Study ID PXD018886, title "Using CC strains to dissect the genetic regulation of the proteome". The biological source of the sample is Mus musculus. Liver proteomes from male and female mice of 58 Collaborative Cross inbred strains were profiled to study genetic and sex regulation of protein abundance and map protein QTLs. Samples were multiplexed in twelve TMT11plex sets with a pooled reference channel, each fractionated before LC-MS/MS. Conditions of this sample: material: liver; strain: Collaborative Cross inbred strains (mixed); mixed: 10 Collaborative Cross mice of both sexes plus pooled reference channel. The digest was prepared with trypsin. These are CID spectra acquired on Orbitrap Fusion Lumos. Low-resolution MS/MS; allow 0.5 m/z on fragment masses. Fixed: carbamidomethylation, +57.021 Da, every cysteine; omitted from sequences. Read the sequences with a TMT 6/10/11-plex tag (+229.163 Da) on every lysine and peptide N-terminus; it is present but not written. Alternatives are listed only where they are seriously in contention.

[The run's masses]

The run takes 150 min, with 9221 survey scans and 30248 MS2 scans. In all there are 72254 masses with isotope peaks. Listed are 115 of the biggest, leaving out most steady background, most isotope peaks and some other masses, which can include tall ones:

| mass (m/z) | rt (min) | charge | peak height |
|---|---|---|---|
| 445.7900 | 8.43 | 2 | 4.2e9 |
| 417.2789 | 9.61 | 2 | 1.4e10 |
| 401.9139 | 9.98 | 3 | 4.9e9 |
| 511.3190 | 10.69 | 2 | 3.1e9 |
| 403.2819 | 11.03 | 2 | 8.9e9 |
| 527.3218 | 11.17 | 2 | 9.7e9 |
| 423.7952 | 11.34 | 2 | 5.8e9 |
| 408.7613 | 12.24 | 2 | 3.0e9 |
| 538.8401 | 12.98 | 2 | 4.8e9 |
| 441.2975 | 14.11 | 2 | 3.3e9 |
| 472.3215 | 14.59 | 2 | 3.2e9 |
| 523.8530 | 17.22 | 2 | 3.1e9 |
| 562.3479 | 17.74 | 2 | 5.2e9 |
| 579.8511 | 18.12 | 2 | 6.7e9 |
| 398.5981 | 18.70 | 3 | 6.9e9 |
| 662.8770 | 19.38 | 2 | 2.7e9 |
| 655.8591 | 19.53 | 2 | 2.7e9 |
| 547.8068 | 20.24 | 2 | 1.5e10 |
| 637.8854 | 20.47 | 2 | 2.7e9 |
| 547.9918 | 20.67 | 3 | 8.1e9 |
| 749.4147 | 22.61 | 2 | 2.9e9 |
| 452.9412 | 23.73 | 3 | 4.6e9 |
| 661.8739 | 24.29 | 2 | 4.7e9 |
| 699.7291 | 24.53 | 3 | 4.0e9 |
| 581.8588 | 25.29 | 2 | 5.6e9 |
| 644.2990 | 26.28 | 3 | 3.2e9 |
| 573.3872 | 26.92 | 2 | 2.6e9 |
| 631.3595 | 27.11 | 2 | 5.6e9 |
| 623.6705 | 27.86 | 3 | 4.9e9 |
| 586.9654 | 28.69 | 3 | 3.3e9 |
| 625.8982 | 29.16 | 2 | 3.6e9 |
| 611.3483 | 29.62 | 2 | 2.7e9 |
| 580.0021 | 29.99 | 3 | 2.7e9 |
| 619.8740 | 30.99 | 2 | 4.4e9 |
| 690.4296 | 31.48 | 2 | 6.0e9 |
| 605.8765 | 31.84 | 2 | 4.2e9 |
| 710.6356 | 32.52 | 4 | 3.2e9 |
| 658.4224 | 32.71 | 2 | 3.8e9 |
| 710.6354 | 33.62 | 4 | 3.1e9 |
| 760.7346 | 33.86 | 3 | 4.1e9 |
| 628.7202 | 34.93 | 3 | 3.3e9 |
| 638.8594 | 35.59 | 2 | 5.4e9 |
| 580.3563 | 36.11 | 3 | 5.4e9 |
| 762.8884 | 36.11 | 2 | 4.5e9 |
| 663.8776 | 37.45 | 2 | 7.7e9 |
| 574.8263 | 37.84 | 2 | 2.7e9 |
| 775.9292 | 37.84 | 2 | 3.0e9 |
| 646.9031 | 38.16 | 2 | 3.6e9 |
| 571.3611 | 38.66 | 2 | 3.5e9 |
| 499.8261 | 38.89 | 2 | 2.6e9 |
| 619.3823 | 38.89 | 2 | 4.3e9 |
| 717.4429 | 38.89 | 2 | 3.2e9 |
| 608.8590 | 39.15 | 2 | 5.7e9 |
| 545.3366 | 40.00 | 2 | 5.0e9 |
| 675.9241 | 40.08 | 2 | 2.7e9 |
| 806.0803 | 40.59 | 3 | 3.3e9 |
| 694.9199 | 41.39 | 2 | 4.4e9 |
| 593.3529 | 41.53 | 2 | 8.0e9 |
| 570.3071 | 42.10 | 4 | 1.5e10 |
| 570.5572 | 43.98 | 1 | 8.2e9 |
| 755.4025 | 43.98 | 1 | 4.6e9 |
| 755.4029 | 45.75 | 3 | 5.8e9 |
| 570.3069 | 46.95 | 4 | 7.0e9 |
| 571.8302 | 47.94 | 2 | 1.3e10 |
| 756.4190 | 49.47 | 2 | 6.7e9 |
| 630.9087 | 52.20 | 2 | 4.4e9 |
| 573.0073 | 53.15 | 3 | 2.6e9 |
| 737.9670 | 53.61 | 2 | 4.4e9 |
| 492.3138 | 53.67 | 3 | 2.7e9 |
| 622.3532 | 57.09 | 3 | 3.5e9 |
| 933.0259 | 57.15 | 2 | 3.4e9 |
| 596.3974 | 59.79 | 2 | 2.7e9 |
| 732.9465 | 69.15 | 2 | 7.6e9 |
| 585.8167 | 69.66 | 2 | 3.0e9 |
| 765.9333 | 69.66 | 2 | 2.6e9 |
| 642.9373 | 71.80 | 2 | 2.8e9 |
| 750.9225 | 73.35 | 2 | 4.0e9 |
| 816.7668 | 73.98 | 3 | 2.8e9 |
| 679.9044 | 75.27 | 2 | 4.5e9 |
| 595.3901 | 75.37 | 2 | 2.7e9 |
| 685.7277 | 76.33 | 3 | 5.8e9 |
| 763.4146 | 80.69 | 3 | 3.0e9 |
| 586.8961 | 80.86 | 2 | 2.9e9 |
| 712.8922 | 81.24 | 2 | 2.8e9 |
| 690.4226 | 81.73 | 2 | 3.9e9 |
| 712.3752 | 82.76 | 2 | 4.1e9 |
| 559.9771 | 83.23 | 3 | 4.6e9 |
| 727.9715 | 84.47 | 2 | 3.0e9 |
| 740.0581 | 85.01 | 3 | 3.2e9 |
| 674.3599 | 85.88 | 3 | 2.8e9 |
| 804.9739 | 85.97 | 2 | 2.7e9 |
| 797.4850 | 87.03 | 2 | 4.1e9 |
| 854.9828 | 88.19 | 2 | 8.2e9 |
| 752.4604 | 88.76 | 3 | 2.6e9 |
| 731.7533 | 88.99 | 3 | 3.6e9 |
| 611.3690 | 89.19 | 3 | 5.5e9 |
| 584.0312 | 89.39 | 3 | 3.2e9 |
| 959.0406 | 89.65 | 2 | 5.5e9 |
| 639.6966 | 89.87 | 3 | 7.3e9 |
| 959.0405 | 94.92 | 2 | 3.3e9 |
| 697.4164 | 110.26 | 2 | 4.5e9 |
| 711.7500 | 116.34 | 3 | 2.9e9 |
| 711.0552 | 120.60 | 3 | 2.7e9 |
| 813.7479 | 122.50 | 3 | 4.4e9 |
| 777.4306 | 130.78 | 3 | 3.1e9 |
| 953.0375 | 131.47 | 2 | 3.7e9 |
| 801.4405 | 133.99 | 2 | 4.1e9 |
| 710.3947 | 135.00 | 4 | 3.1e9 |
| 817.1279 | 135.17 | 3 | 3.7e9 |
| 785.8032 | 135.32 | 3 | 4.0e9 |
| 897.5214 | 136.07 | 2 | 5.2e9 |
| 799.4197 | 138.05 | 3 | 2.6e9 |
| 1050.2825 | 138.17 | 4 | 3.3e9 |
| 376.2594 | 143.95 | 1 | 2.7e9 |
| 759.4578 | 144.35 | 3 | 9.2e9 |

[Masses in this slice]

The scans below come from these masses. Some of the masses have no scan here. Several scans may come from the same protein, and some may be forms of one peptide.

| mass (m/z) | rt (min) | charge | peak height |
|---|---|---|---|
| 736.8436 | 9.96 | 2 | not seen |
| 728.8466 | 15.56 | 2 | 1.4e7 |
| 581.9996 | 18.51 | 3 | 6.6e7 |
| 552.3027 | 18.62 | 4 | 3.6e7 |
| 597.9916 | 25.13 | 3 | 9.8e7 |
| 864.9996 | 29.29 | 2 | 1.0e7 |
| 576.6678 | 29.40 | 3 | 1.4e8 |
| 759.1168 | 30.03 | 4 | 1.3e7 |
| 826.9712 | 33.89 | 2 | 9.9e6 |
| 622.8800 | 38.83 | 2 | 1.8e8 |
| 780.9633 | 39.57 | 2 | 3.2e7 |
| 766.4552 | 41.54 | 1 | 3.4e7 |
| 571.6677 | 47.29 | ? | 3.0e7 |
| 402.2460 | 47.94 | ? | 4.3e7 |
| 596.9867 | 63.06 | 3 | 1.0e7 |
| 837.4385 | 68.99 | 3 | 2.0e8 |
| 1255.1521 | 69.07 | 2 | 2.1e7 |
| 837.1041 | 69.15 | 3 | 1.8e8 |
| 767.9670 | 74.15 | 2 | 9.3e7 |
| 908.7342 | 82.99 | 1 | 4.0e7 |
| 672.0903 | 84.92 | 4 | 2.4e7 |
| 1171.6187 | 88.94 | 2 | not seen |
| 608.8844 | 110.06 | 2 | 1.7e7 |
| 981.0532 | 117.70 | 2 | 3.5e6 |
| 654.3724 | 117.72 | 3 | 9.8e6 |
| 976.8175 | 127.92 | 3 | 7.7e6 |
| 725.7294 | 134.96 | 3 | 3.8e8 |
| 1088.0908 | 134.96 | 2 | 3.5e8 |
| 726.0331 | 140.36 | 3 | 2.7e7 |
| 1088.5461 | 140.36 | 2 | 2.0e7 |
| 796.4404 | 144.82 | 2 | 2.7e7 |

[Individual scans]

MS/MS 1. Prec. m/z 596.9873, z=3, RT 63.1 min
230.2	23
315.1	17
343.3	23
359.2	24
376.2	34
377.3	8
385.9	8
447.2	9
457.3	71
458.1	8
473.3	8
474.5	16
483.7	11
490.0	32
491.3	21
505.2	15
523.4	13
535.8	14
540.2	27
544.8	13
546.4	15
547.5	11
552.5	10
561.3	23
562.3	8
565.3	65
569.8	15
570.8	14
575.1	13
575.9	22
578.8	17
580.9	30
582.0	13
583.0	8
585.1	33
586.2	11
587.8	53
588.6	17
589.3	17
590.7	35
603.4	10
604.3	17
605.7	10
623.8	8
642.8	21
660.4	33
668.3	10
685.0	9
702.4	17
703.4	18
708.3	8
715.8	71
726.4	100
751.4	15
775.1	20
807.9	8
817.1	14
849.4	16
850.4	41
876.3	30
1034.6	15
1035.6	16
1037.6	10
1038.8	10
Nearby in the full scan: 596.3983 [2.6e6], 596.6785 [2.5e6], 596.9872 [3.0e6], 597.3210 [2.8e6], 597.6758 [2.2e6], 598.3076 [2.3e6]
Annotated peaks: 359.2: y3 +ALR, 660.4: y5 +WD, 876.3: y7 +TD, 702.4: y12^2, 343.3: b4^2, 457.3: b6^2 +LD, 565.3: b8^2 +TD, 715.8: b10^2 +WD, 751.4: b11^2 +A, 807.9: b12^2 +L
Plausible peptides:
1. RLEGLDTDWDALR	99%

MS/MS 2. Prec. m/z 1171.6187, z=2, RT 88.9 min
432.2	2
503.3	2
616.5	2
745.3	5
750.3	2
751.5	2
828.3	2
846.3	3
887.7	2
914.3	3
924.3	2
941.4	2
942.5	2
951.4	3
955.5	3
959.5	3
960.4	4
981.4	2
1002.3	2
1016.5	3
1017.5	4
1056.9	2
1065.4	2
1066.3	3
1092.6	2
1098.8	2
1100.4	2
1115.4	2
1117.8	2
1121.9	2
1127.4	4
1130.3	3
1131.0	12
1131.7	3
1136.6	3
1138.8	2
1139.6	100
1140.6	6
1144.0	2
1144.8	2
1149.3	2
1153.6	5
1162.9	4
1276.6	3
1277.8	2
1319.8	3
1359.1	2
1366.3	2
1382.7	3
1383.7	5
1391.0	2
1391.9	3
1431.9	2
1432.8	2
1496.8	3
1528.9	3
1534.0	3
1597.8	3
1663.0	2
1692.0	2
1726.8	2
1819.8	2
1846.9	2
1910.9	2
Annotated peaks: 951.4: y5, 1383.7: y9, 1496.8: y10 +L, 1597.8: y11 +T, 1726.8: y12 +E, 432.2: b2 +SD, 503.3: b3 +A, 616.5: b4 +L, 745.3: b5 +E, 846.3: b6 +T, 959.5: b7 +L, 1016.5: b8 +G, 1276.6: b10 +FL, 1391.9: b11 +N[Deamidated], 1528.9: b12 +H, 1819.8: b14 +YQ, 828.3: b6-18, 941.4: b7-18, 1277.8: b10+i
Plausible peptides:
1. SDALETLGFLN[Deamidated]HYQM[Oxidation]K	85%
2. anything else	15%

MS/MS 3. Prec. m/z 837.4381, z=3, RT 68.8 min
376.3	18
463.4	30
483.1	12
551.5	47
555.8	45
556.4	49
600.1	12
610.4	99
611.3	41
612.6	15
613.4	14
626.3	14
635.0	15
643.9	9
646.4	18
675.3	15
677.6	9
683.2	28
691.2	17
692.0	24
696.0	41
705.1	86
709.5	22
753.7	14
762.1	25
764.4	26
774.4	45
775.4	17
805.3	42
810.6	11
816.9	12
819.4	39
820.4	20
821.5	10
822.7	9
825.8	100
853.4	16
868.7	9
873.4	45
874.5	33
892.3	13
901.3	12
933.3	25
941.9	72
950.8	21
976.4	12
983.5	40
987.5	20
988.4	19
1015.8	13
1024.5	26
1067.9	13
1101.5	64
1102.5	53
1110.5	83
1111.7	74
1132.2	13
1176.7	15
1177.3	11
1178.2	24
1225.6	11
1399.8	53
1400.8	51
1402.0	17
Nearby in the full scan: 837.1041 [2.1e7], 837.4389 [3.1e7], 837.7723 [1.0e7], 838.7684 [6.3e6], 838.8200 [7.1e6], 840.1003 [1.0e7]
Annotated peaks: 376.3: y1 +K, 463.4: y2 +S, 610.4: y3 +F, 709.5: y4 +V, 853.4: y6 +GS, 1110.5: y8 +PC, 555.8: y8^2, 612.6: y9^2 +N, 705.1: y11^2 +PS, 762.1: y12^2 +N, 868.7: y14^2 +VN, 675.3: b4, 774.4: b5 +V, 873.4: b6 +V, 987.5: b7 +N, 1101.5: b8 +N, 600.1: b9^2 +P, 1399.8: b11 +SN, 901.3: b15^2, 950.8: b16^2 +V, 1067.9: b18^2 +FS, 611.3: y3+i, 775.4: b5+i, 1102.5: b8+i, 1400.8: b11+i
Plausible peptides:
1. TACLVVNNPSNPCGSVFSK selected as M+1	60%
2. TACLVVNNPSN[Deamidated]PCGSVFSK	25%
3. TACLVVNN[Deamidated]PSNPCGSVFSK	10%
4. TACLVVN[Deamidated]NPSNPCGSVFSK	5%
Either deamidation, or the instrument picked a heavier isotope.

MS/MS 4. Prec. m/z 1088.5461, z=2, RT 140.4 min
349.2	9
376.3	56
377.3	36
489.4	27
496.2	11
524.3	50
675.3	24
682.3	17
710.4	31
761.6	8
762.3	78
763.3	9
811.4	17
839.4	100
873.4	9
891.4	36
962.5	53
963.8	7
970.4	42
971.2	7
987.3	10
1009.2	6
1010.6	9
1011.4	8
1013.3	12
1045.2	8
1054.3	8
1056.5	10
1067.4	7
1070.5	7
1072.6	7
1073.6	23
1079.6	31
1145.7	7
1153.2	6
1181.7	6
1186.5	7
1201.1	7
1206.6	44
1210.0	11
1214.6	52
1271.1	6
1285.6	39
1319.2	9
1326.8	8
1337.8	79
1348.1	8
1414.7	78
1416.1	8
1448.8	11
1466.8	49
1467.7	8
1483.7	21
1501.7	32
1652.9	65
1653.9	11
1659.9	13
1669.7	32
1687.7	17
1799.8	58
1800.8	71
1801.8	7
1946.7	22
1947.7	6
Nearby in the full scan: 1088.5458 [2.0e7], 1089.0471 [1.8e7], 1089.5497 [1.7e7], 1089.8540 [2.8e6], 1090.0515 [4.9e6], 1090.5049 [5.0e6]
Annotated peaks: 376.3: y1 +K, 489.4: y2 +I, 675.3: y3 +W, 762.3: y4 +S, 891.4: y5 +E, 962.5: y6 +A, 1206.6: y8 +DE, 1337.8: y9 +M, 1466.8: y10 +E, 1652.9: y11 +W, 1799.8: y12 +F, 524.3: b2 +FF, 710.4: b3 +W, 839.4: b4 +E, 970.4: b5 +M, 1214.6: b7 +DE, 1285.6: b8 +A, 1414.7: b9 +E, 1501.7: b10 +S, 1687.7: b11 +W, 1800.8: b12 +I, 1073.6: y7-18, 1448.8: y10-18, 1067.4: b6-18, 1483.7: b10-18, 1669.7: b11-18, 349.2: a1, 496.2: a2, 682.3: a3, 811.4: a4, 1186.5: a7, 1079.6: prec-18^2, 763.3: y4+i, 971.2: b5+i, 1467.7: y10+i, 1653.9: y11+i, 1801.8: b12+i
Plausible peptides:
1. FFWEMDEAESWIK	99%

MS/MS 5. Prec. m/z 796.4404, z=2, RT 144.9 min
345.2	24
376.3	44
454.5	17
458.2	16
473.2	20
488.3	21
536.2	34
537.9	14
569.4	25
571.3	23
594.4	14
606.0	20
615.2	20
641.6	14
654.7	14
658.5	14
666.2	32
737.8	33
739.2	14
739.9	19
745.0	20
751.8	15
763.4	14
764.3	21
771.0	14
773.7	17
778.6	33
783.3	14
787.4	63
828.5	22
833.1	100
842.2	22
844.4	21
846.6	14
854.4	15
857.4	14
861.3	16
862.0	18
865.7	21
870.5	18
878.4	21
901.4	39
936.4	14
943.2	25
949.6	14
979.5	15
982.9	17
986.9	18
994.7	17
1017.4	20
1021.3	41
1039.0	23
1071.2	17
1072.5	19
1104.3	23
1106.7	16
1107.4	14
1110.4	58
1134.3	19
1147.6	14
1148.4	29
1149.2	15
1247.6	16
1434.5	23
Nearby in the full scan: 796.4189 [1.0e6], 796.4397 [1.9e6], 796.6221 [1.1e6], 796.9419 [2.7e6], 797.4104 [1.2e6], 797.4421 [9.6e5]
Annotated peaks: 488.3: y4, 1021.3: y8, 1247.6: y10 +LL, 345.2: b1 +D, 458.2: b2 +L, 571.3: b3 +L, 658.5: b4 +S, 844.4: b5 +W, 787.4: prec-18^2
Plausible peptides:
1. DLLSWMESIIR	95%

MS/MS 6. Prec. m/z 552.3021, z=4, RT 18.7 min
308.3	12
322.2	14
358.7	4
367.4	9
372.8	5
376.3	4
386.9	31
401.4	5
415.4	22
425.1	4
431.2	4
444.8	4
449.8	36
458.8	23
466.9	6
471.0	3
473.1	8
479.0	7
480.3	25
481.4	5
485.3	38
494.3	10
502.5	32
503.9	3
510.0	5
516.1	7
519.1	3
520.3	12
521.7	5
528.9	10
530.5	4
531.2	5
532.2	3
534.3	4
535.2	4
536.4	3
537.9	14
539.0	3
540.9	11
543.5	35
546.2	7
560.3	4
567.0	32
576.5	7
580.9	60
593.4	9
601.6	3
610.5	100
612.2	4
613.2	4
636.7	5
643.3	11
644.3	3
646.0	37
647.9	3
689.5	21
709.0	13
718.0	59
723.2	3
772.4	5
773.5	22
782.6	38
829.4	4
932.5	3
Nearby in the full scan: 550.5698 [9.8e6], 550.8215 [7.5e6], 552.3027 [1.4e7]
Annotated peaks: 376.3: y1 +K, 502.5: y7^2, 567.0: y8^2 +E, 610.5: y9^2 +S, 689.5: y11^2 +SA, 718.0: y12^2 +G, 782.6: y13^2 +E, 367.4: b1 +H, 480.3: b2 +L, 643.3: b3 +Y, 322.2: b3^2, 772.4: b4 +E, 386.9: b4^2, 829.4: b5 +G, 415.4: b5^2, 494.3: b7^2 +SA, 537.9: b8^2 +S, 709.0: y12-18^2, 773.5: y13-18^2, 528.9: b8-18^2, 593.4: b9-18^2, 458.8: b6^2 or y6^2, 646.0: y10^2 or b10^2, 481.4: b2+i, 644.3: b3+i
Plausible peptides:
1. HLYEGSASESAEALRK	99%

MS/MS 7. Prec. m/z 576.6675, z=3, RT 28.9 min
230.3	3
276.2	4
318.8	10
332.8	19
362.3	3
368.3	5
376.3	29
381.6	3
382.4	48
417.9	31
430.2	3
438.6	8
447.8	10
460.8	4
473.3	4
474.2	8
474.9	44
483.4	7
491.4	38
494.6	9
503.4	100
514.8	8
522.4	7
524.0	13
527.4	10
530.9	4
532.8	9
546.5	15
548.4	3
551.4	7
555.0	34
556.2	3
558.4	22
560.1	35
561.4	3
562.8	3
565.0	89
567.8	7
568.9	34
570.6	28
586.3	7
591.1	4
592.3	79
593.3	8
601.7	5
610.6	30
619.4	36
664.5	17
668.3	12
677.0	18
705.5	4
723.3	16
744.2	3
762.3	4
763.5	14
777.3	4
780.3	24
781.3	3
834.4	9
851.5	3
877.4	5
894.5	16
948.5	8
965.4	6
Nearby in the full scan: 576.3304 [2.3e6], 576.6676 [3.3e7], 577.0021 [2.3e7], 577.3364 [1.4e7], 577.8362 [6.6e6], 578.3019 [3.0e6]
Annotated peaks: 376.3: y1 +K, 491.4: y2 +D, 592.3: y3 +T, 723.3: y4 +M, 362.3: y4^2, 780.3: y5 +G, 894.5: y6 +N, 447.8: y6^2, 965.4: y7 +A, 483.4: y7^2, 532.8: y8^2 +V, 551.4: b3 +AHL, 276.2: b3^2, 664.5: b4 +I, 332.8: b4^2, 763.5: b5 +V, 382.4: b5^2, 834.4: b6 +A, 417.9: b6^2, 474.9: b7^2 +N, 503.4: b8^2 +G, 568.9: b9^2 +M, 619.4: b10^2 +T, 677.0: b11^2 +D, 473.3: y2-18, 877.4: y6-17, 610.6: b10-18^2, 668.3: b11-17^2 or b11-18^2, 593.3: y3+i, 781.3: y5+i
Plausible peptides:
1. AHLIVANGMTDK	99%

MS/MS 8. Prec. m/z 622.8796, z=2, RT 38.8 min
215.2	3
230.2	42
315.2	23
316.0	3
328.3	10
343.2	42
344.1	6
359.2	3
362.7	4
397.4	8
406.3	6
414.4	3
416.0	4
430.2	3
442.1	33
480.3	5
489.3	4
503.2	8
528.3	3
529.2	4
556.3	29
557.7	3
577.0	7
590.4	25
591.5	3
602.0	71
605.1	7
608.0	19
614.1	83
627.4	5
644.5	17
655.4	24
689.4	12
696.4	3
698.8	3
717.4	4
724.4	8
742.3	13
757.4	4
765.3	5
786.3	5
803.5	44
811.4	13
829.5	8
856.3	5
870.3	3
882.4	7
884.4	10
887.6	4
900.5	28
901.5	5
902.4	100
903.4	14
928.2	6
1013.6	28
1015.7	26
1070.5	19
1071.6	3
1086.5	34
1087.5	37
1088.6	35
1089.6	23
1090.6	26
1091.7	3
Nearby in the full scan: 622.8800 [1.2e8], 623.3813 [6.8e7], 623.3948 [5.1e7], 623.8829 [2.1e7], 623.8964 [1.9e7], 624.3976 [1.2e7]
Annotated peaks: 503.2: y5, 590.4: y6 +S, 689.4: y7 +V, 803.5: y8 +N, 902.4: y9 +V, 343.2: b1 +I, 442.1: b2 +V, 556.3: b3 +N, 655.4: b4 +V, 829.5: b6 +SS, 900.5: b7 +A, 1013.6: b8 +L, 1070.5: b9 +G, 786.3: y8-17, 884.4: y9-18, 724.4: b5-18, 811.4: b6-18, 882.4: b7-18, 315.2: a1, 414.4: a2, 528.3: a3, 627.4: a4, 614.1: prec-18^2, 591.5: y6+i, 901.5: b7+i, 903.4: y9+i, 1071.6: b9+i
Plausible peptides:
1. IVNVSSALGR	99%

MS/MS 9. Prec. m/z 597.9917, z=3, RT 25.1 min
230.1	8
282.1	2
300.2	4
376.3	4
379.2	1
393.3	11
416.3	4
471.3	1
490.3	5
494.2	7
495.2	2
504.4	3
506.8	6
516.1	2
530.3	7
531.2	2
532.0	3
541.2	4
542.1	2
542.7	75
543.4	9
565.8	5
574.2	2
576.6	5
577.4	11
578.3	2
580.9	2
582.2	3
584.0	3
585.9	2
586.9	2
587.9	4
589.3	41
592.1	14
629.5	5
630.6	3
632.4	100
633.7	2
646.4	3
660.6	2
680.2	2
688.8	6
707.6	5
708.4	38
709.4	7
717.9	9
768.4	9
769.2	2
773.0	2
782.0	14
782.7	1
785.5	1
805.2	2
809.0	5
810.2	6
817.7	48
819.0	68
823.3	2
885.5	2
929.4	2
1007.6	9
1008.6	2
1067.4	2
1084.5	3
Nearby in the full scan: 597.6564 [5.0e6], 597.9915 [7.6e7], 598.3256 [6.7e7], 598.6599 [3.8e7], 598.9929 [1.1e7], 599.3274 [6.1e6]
Annotated peaks: 376.3: y1 +K, 490.3: y2 +N, 577.4: y3 +S, 708.4: y4 +M, 1007.6: y7 +PSD, 504.4: y7^2, 688.8: y10^2 +NVR, 416.3: b1 +W, 530.3: b2 +N, 629.5: b3 +V, 393.3: b4^2 +R, 1084.5: b7 +PSD, 542.7: b7^2, 768.4: b4-17, 592.1: prec-18^3, 531.2: b2+i, 578.3: y3+i, 630.6: b3+i, 709.4: y4+i, 769.2: b4-17+i, 1008.6: y7+i
Plausible peptides:
1. WNVRPSDMSNK	99%

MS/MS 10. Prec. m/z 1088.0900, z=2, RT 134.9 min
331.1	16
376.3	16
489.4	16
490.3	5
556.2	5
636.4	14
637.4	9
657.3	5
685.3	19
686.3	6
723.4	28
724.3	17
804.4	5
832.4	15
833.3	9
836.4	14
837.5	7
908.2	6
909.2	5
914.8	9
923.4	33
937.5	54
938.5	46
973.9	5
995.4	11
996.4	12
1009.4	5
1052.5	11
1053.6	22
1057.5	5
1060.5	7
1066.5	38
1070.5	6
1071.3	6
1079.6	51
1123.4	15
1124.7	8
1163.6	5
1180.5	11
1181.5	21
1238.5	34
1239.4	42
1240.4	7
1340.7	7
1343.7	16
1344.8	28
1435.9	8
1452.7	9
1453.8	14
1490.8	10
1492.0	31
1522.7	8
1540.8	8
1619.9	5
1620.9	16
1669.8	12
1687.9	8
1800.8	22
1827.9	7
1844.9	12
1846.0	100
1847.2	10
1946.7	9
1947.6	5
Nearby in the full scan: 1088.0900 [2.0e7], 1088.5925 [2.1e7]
Annotated peaks: 376.3: y1 +K, 489.4: y2 +L, 636.4: y3 +F, 723.4: y4 +S, 836.4: y5 +L, 937.5: y6 +T, 1052.5: y7 +D, 1180.5: y8 +Q, 1343.7: y9 +Y, 1490.8: y10 +F, 1619.9: y11 +E, 1844.9: y13 +PQ, 923.4: y13^2, 331.1: b1 +T, 556.2: b3 +PQ, 685.3: b4 +E, 832.4: b5 +F, 995.4: b6 +Y, 1123.4: b7 +Q, 1238.5: b8 +D, 1452.7: b10 +TL, 1163.6: y8-17, 1827.9: y13-17, 1522.7: b11-17, 1669.8: b12-17, 657.3: a4, 804.4: a5, 490.3: y2+i, 686.3: b4+i, 724.3: y4+i, 833.3: b5+i, 837.5: y5+i
Plausible peptides:
1. TPQEFYQDTLSFLK	99%

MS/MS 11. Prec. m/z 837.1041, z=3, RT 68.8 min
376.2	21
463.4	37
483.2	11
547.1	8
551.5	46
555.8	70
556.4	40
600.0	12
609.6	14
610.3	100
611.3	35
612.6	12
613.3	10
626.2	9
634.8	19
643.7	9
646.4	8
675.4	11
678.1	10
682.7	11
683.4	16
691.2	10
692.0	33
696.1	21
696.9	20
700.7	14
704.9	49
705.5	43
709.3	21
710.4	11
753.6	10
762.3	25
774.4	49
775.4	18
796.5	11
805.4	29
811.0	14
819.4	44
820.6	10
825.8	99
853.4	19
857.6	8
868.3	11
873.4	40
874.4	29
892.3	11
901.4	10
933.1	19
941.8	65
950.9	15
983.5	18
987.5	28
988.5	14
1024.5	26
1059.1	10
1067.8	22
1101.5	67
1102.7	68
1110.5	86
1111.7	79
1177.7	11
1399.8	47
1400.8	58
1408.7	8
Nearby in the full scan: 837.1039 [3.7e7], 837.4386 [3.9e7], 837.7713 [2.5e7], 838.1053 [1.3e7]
Annotated peaks: 376.2: y1 +K, 463.4: y2 +S, 610.3: y3 +F, 709.3: y4 +V, 796.5: y5 +S, 853.4: y6 +G, 1110.5: y8 +PC, 555.8: y8^2, 1408.7: y11 +PSN, 704.9: y11^2, 762.3: y12^2 +N, 868.3: y14^2 +VN, 675.4: b4, 774.4: b5 +V, 873.4: b6 +V, 987.5: b7 +N, 1101.5: b8 +N, 600.0: b9^2 +P, 1399.8: b11 +SN, 700.7: b11^2, 857.6: b14^2 +PCG, 901.4: b15^2 +S, 950.9: b16^2 +V, 1024.5: b17^2 +F, 611.3: y3+i, 710.4: y4+i, 775.4: b5+i, 988.5: b7+i
Plausible peptides:
1. TACLVVNNPSNPCGSVFSK	99%

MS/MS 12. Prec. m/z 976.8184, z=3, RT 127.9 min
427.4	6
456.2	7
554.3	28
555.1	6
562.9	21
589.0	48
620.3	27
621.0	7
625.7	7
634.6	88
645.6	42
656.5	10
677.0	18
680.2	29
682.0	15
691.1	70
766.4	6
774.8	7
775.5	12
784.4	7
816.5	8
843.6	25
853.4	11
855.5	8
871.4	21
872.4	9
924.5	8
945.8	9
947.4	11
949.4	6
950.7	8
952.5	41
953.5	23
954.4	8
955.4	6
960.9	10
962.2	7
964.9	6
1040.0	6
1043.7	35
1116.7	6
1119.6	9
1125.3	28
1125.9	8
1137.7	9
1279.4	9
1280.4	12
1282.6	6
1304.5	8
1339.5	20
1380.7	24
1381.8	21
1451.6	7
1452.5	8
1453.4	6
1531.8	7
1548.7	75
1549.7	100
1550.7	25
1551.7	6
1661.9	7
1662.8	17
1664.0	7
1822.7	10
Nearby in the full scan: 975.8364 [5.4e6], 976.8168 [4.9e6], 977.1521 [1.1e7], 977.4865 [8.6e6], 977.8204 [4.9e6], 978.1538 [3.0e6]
Annotated peaks: 680.2: y5, 1119.6: y8 +FEY, 1279.4: y9 +C, 1451.6: y11 +AT, 1661.9: y13 +LP, 456.2: b2 +LI, 656.5: b4 +AE, 784.4: b5 +Q, 871.4: b6 +S, 554.3: b8^2 +VH, 634.6: b9^2 +C, 1043.7: b16^2, 1125.3: b17^2 +Y, 1304.5: b20^2 +PNF, 853.4: b6-18, 952.5: b7-18, 816.5: b13-18^2, 691.1: b10^2 or y10^2, 843.6: y6 or a6, 1380.7: b10 or y10, 1548.7: y12 or b12, 872.4: b6+i, 953.5: b7-18+i, 1452.5: y11+i
Plausible peptides:
1. LIAEQSVHCLPATCFEYPNFFR	99%

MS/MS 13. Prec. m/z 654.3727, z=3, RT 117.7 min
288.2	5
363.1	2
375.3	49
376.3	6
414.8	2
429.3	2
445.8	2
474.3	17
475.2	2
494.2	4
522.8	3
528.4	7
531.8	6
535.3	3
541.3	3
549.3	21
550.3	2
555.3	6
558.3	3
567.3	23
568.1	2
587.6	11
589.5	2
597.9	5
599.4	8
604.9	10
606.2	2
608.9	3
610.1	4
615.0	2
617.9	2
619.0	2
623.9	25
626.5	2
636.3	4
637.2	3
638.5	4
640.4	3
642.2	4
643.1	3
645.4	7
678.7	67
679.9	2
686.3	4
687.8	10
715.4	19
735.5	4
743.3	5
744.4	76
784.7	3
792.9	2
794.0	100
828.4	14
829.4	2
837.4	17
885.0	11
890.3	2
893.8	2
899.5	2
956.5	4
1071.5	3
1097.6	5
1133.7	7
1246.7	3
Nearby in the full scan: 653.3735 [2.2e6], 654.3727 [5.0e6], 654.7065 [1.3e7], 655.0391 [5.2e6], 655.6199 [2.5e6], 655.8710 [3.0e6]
Annotated peaks: 288.2: y2 +LR, 375.3: y3 +S, 474.3: y4 +V, 587.6: y5 +L, 715.4: y6 +Q, 828.4: y7 +I, 956.5: y9 +GA, 1071.5: y10 +D, 610.1: y11^2 +F, 638.5: y12^2 +G, 429.3: b3 +GAA, 528.4: b4 +V, 599.4: b5 +A, 743.3: b7 +SG, 531.8: b10^2 +FDG, 1133.7: b11 +A, 567.3: b11^2, 1246.7: b12 +I, 623.9: b12^2, 687.8: b13^2 +Q, 744.4: b14^2 +L, 794.0: b15^2 +V, 837.4: b16^2 +S, 678.7: b13-18^2, 885.0: b17-18^2, 376.3: y3+i, 475.2: y4+i, 829.4: y7+i
Plausible peptides:
1. GAAVASGFDGAIQLVSLR	99%

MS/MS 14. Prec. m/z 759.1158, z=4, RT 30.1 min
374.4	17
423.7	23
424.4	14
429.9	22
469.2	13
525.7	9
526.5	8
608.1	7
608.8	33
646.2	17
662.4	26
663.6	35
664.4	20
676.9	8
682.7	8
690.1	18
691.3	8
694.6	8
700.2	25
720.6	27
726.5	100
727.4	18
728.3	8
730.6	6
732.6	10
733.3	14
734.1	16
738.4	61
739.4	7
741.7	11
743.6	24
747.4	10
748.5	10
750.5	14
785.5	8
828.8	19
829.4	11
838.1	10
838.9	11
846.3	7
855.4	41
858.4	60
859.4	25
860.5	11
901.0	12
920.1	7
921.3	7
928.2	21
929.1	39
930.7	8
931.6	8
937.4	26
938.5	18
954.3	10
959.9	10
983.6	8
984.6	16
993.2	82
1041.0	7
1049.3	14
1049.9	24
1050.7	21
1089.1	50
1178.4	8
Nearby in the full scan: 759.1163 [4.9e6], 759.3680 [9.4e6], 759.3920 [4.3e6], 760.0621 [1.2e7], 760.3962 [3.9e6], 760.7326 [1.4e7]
Annotated peaks: 646.2: y5, 858.4: y7 +PD, 429.9: y7^2, 608.8: y8^2 +K, 690.1: y9^2 +Y, 733.3: y10^2 +S, 855.4: y12^2 +DQ, 1049.3: y15^2 +LQM[Oxidation], 937.4: b6, 663.6: b9^2 +LQM[Oxidation], 901.0: b13-18^2, 859.4: y7+i, 938.5: b6+i
Plausible peptides:
1. NGNYCVLQM[Oxidation]DQSYKPDENEVR	99%

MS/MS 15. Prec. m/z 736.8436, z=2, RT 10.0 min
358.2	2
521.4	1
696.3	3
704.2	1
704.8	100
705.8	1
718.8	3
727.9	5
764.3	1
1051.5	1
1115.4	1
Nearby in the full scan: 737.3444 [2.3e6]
Annotated peaks: 358.2: b1 +Q, 521.4: b2 +Y, 764.3: b4 +GW, 727.9: prec-18^2
Plausible peptides:
1. QYGWSGNM[Oxidation]ER	90%

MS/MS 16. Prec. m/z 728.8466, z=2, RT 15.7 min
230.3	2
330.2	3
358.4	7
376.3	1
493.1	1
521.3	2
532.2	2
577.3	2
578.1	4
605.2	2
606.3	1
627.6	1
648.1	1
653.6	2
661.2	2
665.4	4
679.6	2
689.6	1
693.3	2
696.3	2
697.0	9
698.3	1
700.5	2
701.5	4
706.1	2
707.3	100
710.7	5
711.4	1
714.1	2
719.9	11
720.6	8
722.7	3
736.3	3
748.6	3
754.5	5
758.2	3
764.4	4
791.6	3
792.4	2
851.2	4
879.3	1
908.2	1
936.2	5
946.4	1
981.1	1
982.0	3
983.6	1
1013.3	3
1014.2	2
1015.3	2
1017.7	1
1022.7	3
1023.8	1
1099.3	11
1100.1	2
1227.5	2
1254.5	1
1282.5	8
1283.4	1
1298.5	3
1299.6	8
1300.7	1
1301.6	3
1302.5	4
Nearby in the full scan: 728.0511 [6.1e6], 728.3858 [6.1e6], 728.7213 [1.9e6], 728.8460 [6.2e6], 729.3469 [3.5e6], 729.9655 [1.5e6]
Relative to scan 15, the neutral mass is about 15.99 Da lighter. The peaks in common include scan 15's b1, b2 and b4.
Annotated peaks: 693.3: y6, 936.2: y8 +GW, 1099.3: y9 +Y, 358.4: b1 +Q, 521.3: b2 +Y, 578.1: b3 +G, 764.4: b4 +W, 851.2: b5 +S, 1282.5: b9, 330.2: a1, 736.3: a4, 719.9: prec-18^2, 1283.4: b9+i
Plausible peptides:
1. QYGWSGNMER	99%

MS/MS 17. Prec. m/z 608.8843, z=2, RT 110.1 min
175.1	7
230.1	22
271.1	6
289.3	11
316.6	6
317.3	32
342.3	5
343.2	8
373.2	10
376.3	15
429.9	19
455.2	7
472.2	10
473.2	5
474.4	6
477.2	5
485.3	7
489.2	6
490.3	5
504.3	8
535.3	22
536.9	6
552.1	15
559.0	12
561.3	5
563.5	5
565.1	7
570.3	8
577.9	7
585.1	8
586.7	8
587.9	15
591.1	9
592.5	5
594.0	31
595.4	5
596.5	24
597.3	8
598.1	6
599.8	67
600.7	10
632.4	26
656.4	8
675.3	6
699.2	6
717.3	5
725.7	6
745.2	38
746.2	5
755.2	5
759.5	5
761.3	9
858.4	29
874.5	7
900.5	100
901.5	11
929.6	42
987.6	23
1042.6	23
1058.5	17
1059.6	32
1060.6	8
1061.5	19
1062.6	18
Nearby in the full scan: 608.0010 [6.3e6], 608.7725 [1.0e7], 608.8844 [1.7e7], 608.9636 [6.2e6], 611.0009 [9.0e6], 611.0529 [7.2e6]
Annotated peaks: 175.1: y1 +R, 472.2: y4 +LAL, 585.1: y5 +L, 656.4: y6 +A, 900.5: y8 +PF, 317.3: b1 +S, 561.3: b3 +PF, 632.4: b4 +A, 745.2: b5 +L, 858.4: b6 +L, 929.6: b7 +A, 1042.6: b8 +L, 271.1: y2-17, 342.3: y3-17, 455.2: y4-17, 289.3: a1, 599.8: prec-18^2, 746.2: b5+i, 901.5: y8+i
Plausible peptides:
1. SPFALLALR	99%

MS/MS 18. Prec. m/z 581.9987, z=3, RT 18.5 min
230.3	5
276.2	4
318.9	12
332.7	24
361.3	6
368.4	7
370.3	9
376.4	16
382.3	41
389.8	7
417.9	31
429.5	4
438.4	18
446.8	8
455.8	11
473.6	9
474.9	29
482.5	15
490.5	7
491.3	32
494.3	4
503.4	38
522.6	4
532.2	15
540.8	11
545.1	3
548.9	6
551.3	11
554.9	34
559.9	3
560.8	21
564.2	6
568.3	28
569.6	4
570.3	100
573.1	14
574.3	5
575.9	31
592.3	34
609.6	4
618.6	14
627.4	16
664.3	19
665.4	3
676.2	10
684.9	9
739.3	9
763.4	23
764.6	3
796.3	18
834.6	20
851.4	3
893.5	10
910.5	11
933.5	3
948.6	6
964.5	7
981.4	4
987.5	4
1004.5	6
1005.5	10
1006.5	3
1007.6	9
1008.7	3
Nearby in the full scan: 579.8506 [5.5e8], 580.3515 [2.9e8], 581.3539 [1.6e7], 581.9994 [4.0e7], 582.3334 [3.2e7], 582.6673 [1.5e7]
Compared with scan 7, the neutral mass is about 15.99 Da heavier. Shared peaks include scan 7's b5, b5^2, b6, b6^2, b7^2, b8^2, y1 and y3. Moved by the same mass, divided by the ion's charge: scan 7's b10^2 to 627.4, b11^2 to 684.9, y4 to 739.3, y4^2 to 370.3, y5 to 796.3.
Annotated peaks: 376.4: y1 +K, 592.3: y3 +TD, 739.3: y4 +M[Oxidation], 370.3: y4^2, 796.3: y5 +G, 910.5: y6 +N, 455.8: y6^2, 981.4: y7 +A, 540.8: y8^2 +V, 438.4: b2 +AH, 551.3: b3 +L, 276.2: b3^2, 664.3: b4 +I, 332.7: b4^2, 763.4: b5 +V, 382.3: b5^2, 834.6: b6 +A, 417.9: b6^2, 948.6: b7 +N, 474.9: b7^2, 1005.5: b8 +G, 503.4: b8^2, 627.4: b10^2 +M[Oxidation]T, 684.9: b11^2 +D, 574.3: y3-18, 964.5: y7-17, 987.5: b8-18, 618.6: b10-18^2, 491.3: y2 or y7^2, 575.9: prec-18^3, 665.4: b4+i, 764.6: b5+i, 1006.5: b8+i
Plausible peptides:
1. AHLIVANGM[Oxidation]TDK	99%

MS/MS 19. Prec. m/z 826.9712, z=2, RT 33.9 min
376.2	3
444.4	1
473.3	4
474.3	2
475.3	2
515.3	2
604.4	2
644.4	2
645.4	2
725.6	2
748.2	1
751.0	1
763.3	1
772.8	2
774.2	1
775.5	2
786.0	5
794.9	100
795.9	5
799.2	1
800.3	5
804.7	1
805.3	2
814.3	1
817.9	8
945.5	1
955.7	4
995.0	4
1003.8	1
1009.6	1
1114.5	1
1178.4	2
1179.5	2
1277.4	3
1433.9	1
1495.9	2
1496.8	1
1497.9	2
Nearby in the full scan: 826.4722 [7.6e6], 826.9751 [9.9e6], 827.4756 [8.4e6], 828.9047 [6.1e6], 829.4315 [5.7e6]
Annotated peaks: 376.2: y1 +K, 475.3: y2 +V, 604.4: y3 +E, 515.3: b3 +TLA, 644.4: b4 +E
Plausible peptides:
1. TLAESM[Oxidation]GIEVK selected as M+1	85%
2. anything else	15%

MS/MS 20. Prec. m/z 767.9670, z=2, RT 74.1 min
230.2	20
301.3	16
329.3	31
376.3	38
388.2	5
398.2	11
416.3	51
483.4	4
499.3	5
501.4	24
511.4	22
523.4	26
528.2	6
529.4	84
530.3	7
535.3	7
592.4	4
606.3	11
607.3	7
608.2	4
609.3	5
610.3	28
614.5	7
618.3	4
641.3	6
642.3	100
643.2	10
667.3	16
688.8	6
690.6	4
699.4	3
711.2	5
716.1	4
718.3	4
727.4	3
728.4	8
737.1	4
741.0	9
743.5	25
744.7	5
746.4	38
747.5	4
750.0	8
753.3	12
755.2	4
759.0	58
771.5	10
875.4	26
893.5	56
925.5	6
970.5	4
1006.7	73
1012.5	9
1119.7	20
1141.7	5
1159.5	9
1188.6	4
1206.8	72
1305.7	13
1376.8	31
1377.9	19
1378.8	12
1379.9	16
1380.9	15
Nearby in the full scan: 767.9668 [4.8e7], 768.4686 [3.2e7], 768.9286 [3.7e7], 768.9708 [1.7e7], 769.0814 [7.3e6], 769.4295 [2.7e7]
Annotated peaks: 376.3: y1 +K, 523.4: y2 +F, 610.3: y3 +S, 667.3: y4 +G, 893.5: y6 +EP, 1006.7: y7 +I, 1119.7: y8 +I, 1206.8: y9 +S, 329.3: b1 +V, 416.3: b2 +S, 529.4: b3 +I, 642.3: b4 +I, 771.5: b5 +E, 925.5: b7 +PG, 1012.5: b8 +S, 1159.5: b9 +F, 592.4: y3-18, 875.4: y6-18, 1188.6: y9-18, 398.2: b2-18, 511.4: b3-18, 1141.7: b9-18, 301.3: a1, 388.2: a2, 501.4: a3, 614.5: a4, 743.5: a5, 759.0: prec-18^2, 530.3: b3+i, 643.2: b4+i
Plausible peptides:
1. VSIIEPGSFK	99%

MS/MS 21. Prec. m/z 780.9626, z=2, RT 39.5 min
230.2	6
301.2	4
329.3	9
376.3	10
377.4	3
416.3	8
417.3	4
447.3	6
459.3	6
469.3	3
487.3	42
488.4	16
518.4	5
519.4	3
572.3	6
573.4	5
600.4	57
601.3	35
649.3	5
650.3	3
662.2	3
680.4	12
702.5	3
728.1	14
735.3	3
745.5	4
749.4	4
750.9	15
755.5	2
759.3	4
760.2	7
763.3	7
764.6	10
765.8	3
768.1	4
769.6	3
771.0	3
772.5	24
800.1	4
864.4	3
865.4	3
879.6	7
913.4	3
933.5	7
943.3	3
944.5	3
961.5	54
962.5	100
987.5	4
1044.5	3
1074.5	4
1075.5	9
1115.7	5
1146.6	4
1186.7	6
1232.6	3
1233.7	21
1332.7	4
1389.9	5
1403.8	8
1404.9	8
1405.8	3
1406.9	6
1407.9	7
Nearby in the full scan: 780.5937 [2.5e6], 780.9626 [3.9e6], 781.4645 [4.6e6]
Annotated peaks: 376.3: y1 +K, 447.3: y2 +A, 518.4: y3 +A, 649.3: y4 +M, 763.3: y5 +N, 864.4: y6 +T, 961.5: y7 +P, 1232.6: y10 +SAI, 329.3: b1 +V, 416.3: b2 +S, 487.3: b3 +A, 600.4: b4 +I, 469.3: b3-18, 680.4: b5-17, 301.2: a1, 459.3: a3, 572.3: a4, 377.4: y1+i, 488.4: b3+i, 650.3: y4+i
Plausible peptides:
1. VSAIPTNMAAK	99%

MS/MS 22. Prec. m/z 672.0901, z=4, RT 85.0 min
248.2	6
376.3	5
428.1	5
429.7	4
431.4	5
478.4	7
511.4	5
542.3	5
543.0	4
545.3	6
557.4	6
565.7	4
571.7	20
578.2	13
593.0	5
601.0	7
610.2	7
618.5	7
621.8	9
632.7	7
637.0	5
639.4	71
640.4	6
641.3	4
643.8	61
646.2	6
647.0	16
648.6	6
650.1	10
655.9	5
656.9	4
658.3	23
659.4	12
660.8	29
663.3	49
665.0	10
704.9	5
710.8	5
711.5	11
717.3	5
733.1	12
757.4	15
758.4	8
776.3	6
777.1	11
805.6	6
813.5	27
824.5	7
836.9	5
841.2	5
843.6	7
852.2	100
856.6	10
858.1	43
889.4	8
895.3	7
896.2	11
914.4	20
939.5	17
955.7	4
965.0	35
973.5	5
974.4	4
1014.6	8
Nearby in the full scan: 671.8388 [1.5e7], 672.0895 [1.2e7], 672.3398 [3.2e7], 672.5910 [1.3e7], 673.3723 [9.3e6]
Annotated peaks: 578.2: y10^2, 647.0: y11^2 +H, 711.5: y12^2 +E, 777.1: y13^2 +M, 856.6: y14^2 +C, 571.7: y14^3, 914.4: y15^2 +D, 965.0: y16^2 +T, 643.8: y16^3, 1014.6: y17^2 +V, 658.3: b4, 757.4: b5 +V, 973.5: b7 +TD, 858.1: b13^2, 659.4: b4+i, 758.4: b5+i
Plausible peptides:
1. N[Deamidated]LSLVTDCMEHALTSTHP[Oxidation]RTR	30%
2. N[Deamidated]LSLVTDCM[Oxidation]EHALTSTHPRTR	15%
3. N[Deamidated]LSLVTDCMEHALTSTH[Oxidation]PRTR	15%
4. anything else	40%
Localization is not certain.

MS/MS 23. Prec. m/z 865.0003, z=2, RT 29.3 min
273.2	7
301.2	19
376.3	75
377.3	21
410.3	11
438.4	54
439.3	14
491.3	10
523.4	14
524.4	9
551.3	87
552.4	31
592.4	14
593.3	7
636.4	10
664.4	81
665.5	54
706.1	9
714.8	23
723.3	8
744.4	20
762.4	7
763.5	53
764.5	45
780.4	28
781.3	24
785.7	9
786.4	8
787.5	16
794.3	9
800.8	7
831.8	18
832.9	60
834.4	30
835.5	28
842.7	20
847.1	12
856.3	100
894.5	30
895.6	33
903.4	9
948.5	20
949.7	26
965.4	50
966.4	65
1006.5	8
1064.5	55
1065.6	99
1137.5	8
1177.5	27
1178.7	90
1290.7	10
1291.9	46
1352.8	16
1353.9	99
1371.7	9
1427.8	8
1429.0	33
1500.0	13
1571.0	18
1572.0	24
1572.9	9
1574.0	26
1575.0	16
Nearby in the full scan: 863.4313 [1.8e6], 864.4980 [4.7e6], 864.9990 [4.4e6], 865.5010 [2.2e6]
Annotated peaks: 376.3: y1 +K, 491.3: y2 +D, 592.4: y3 +T, 723.3: y4 +M, 780.4: y5 +G, 894.5: y6 +N, 965.4: y7 +A, 1064.5: y8 +V, 1177.5: y9 +I, 1290.7: y10 +L, 1427.8: y11 +H, 714.8: y11^2, 301.2: b1 +A, 438.4: b2 +H, 551.3: b3 +L, 664.4: b4 +I, 763.5: b5 +V, 834.4: b6 +A, 1352.8: b11, 762.4: y5-18, 273.2: a1, 410.3: a2, 523.4: a3, 636.4: a4, 948.5: b7 or y7-17, 377.3: y1+i, 439.3: b2+i, 552.4: b3+i, 593.3: y3+i
Plausible peptides:
1. AHLIVANGMTDK selected as M+1	90%
2. AHLIVAN[Deamidated]GMTDK	10%
Either deamidation, or the instrument picked a heavier isotope.

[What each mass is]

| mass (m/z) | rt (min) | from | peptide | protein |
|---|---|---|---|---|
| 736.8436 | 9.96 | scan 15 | QYGWSGNM[Oxidation]ER | Hsp90b1 |
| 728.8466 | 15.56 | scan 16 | QYGWSGNMER | Hsp90b1 |
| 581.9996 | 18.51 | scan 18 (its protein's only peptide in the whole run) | AHLIVANGM[Oxidation]TDK | Elovl2 (rests on one peptide) |
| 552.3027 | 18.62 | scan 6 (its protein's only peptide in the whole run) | HLYEGSASESAEALRK | Apol9b (rests on one peptide) |
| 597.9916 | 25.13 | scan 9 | WNVRPSDMSNK | Tat |
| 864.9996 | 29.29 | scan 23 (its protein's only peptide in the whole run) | AHLIVANGMTDK selected as M+1 | Elovl2 (rests on one peptide) |
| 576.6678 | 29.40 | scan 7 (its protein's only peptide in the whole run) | AHLIVANGMTDK | Elovl2 (rests on one peptide) |
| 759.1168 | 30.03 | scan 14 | NGNYCVLQM[Oxidation]DQSYKPDENEVR | Atic |
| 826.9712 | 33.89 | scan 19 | TLAESM[Oxidation]GIEVK selected as M+1 | Tat |
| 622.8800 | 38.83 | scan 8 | IVNVSSALGR | Hsd17b6 |
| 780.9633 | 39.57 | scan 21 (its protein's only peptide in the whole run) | VSAIPTNMAAK | Zfr (rests on one peptide) |
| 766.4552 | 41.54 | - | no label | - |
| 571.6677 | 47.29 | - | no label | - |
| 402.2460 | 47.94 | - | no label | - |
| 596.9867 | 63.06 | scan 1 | RLEGLDTDWDALR | Sptb |
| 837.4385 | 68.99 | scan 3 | TACLVVNNPSNPCGSVFSK selected as M+1 (uncertain) | Tat |
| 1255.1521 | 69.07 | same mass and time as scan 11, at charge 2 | TACLVVNNPSNPCGSVFSK | Tat |
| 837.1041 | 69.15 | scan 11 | TACLVVNNPSNPCGSVFSK | Tat |
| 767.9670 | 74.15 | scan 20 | VSIIEPGSFK | Hsd17b6 |
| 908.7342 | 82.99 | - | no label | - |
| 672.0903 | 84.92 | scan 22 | N[Deamidated]LSLVTDCMEHALTSTHP[Oxidation]RTR (only a guess) | Hsd17b6, if the peptide is right |
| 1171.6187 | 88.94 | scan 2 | SDALETLGFLN[Deamidated]HYQM[Oxidation]K | Hnrnpl |
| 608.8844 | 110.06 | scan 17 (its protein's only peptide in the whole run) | SPFALLALR | Fbxl8 (rests on one peptide) |
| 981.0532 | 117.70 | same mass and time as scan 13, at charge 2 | GAAVASGFDGAIQLVSLR | Agrn |
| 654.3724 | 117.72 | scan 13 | GAAVASGFDGAIQLVSLR | Agrn |
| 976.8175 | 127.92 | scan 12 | LIAEQSVHCLPATCFEYPNFFR | Tat |
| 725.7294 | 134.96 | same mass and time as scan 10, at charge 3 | TPQEFYQDTLSFLK | Tat |
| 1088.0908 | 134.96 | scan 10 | TPQEFYQDTLSFLK | Tat |
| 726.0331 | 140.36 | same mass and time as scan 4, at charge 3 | FFWEMDEAESWIK | Sptb |
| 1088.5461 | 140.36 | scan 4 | FFWEMDEAESWIK | Sptb |
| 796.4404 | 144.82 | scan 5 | DLLSWMESIIR | Sptb |

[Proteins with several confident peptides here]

- Scans 1, 4 and 5: 3 peptides of Spectrin beta chain, erythrocytic (Sptb, P15508). These scans cover residues 634-646, 1134-1146 and 1905-1915 of its 2128 residues.
- Scans 3, 9, 10, 11, 12 and 19: 5 peptides of Tyrosine aminotransferase (Tat, Q8QZR1). These scans cover residues 41-51, 174-184, 209-227, 334-347 and 396-417 of its 454 residues.
- Scans 8 and 20: 2 peptides of 17-beta-hydroxysteroid dehydrogenase type 6 (Hsd17b6, Q9R092). These scans cover residues 159-168 and 201-210 of its 317 residues. Scan 22 may belong here too.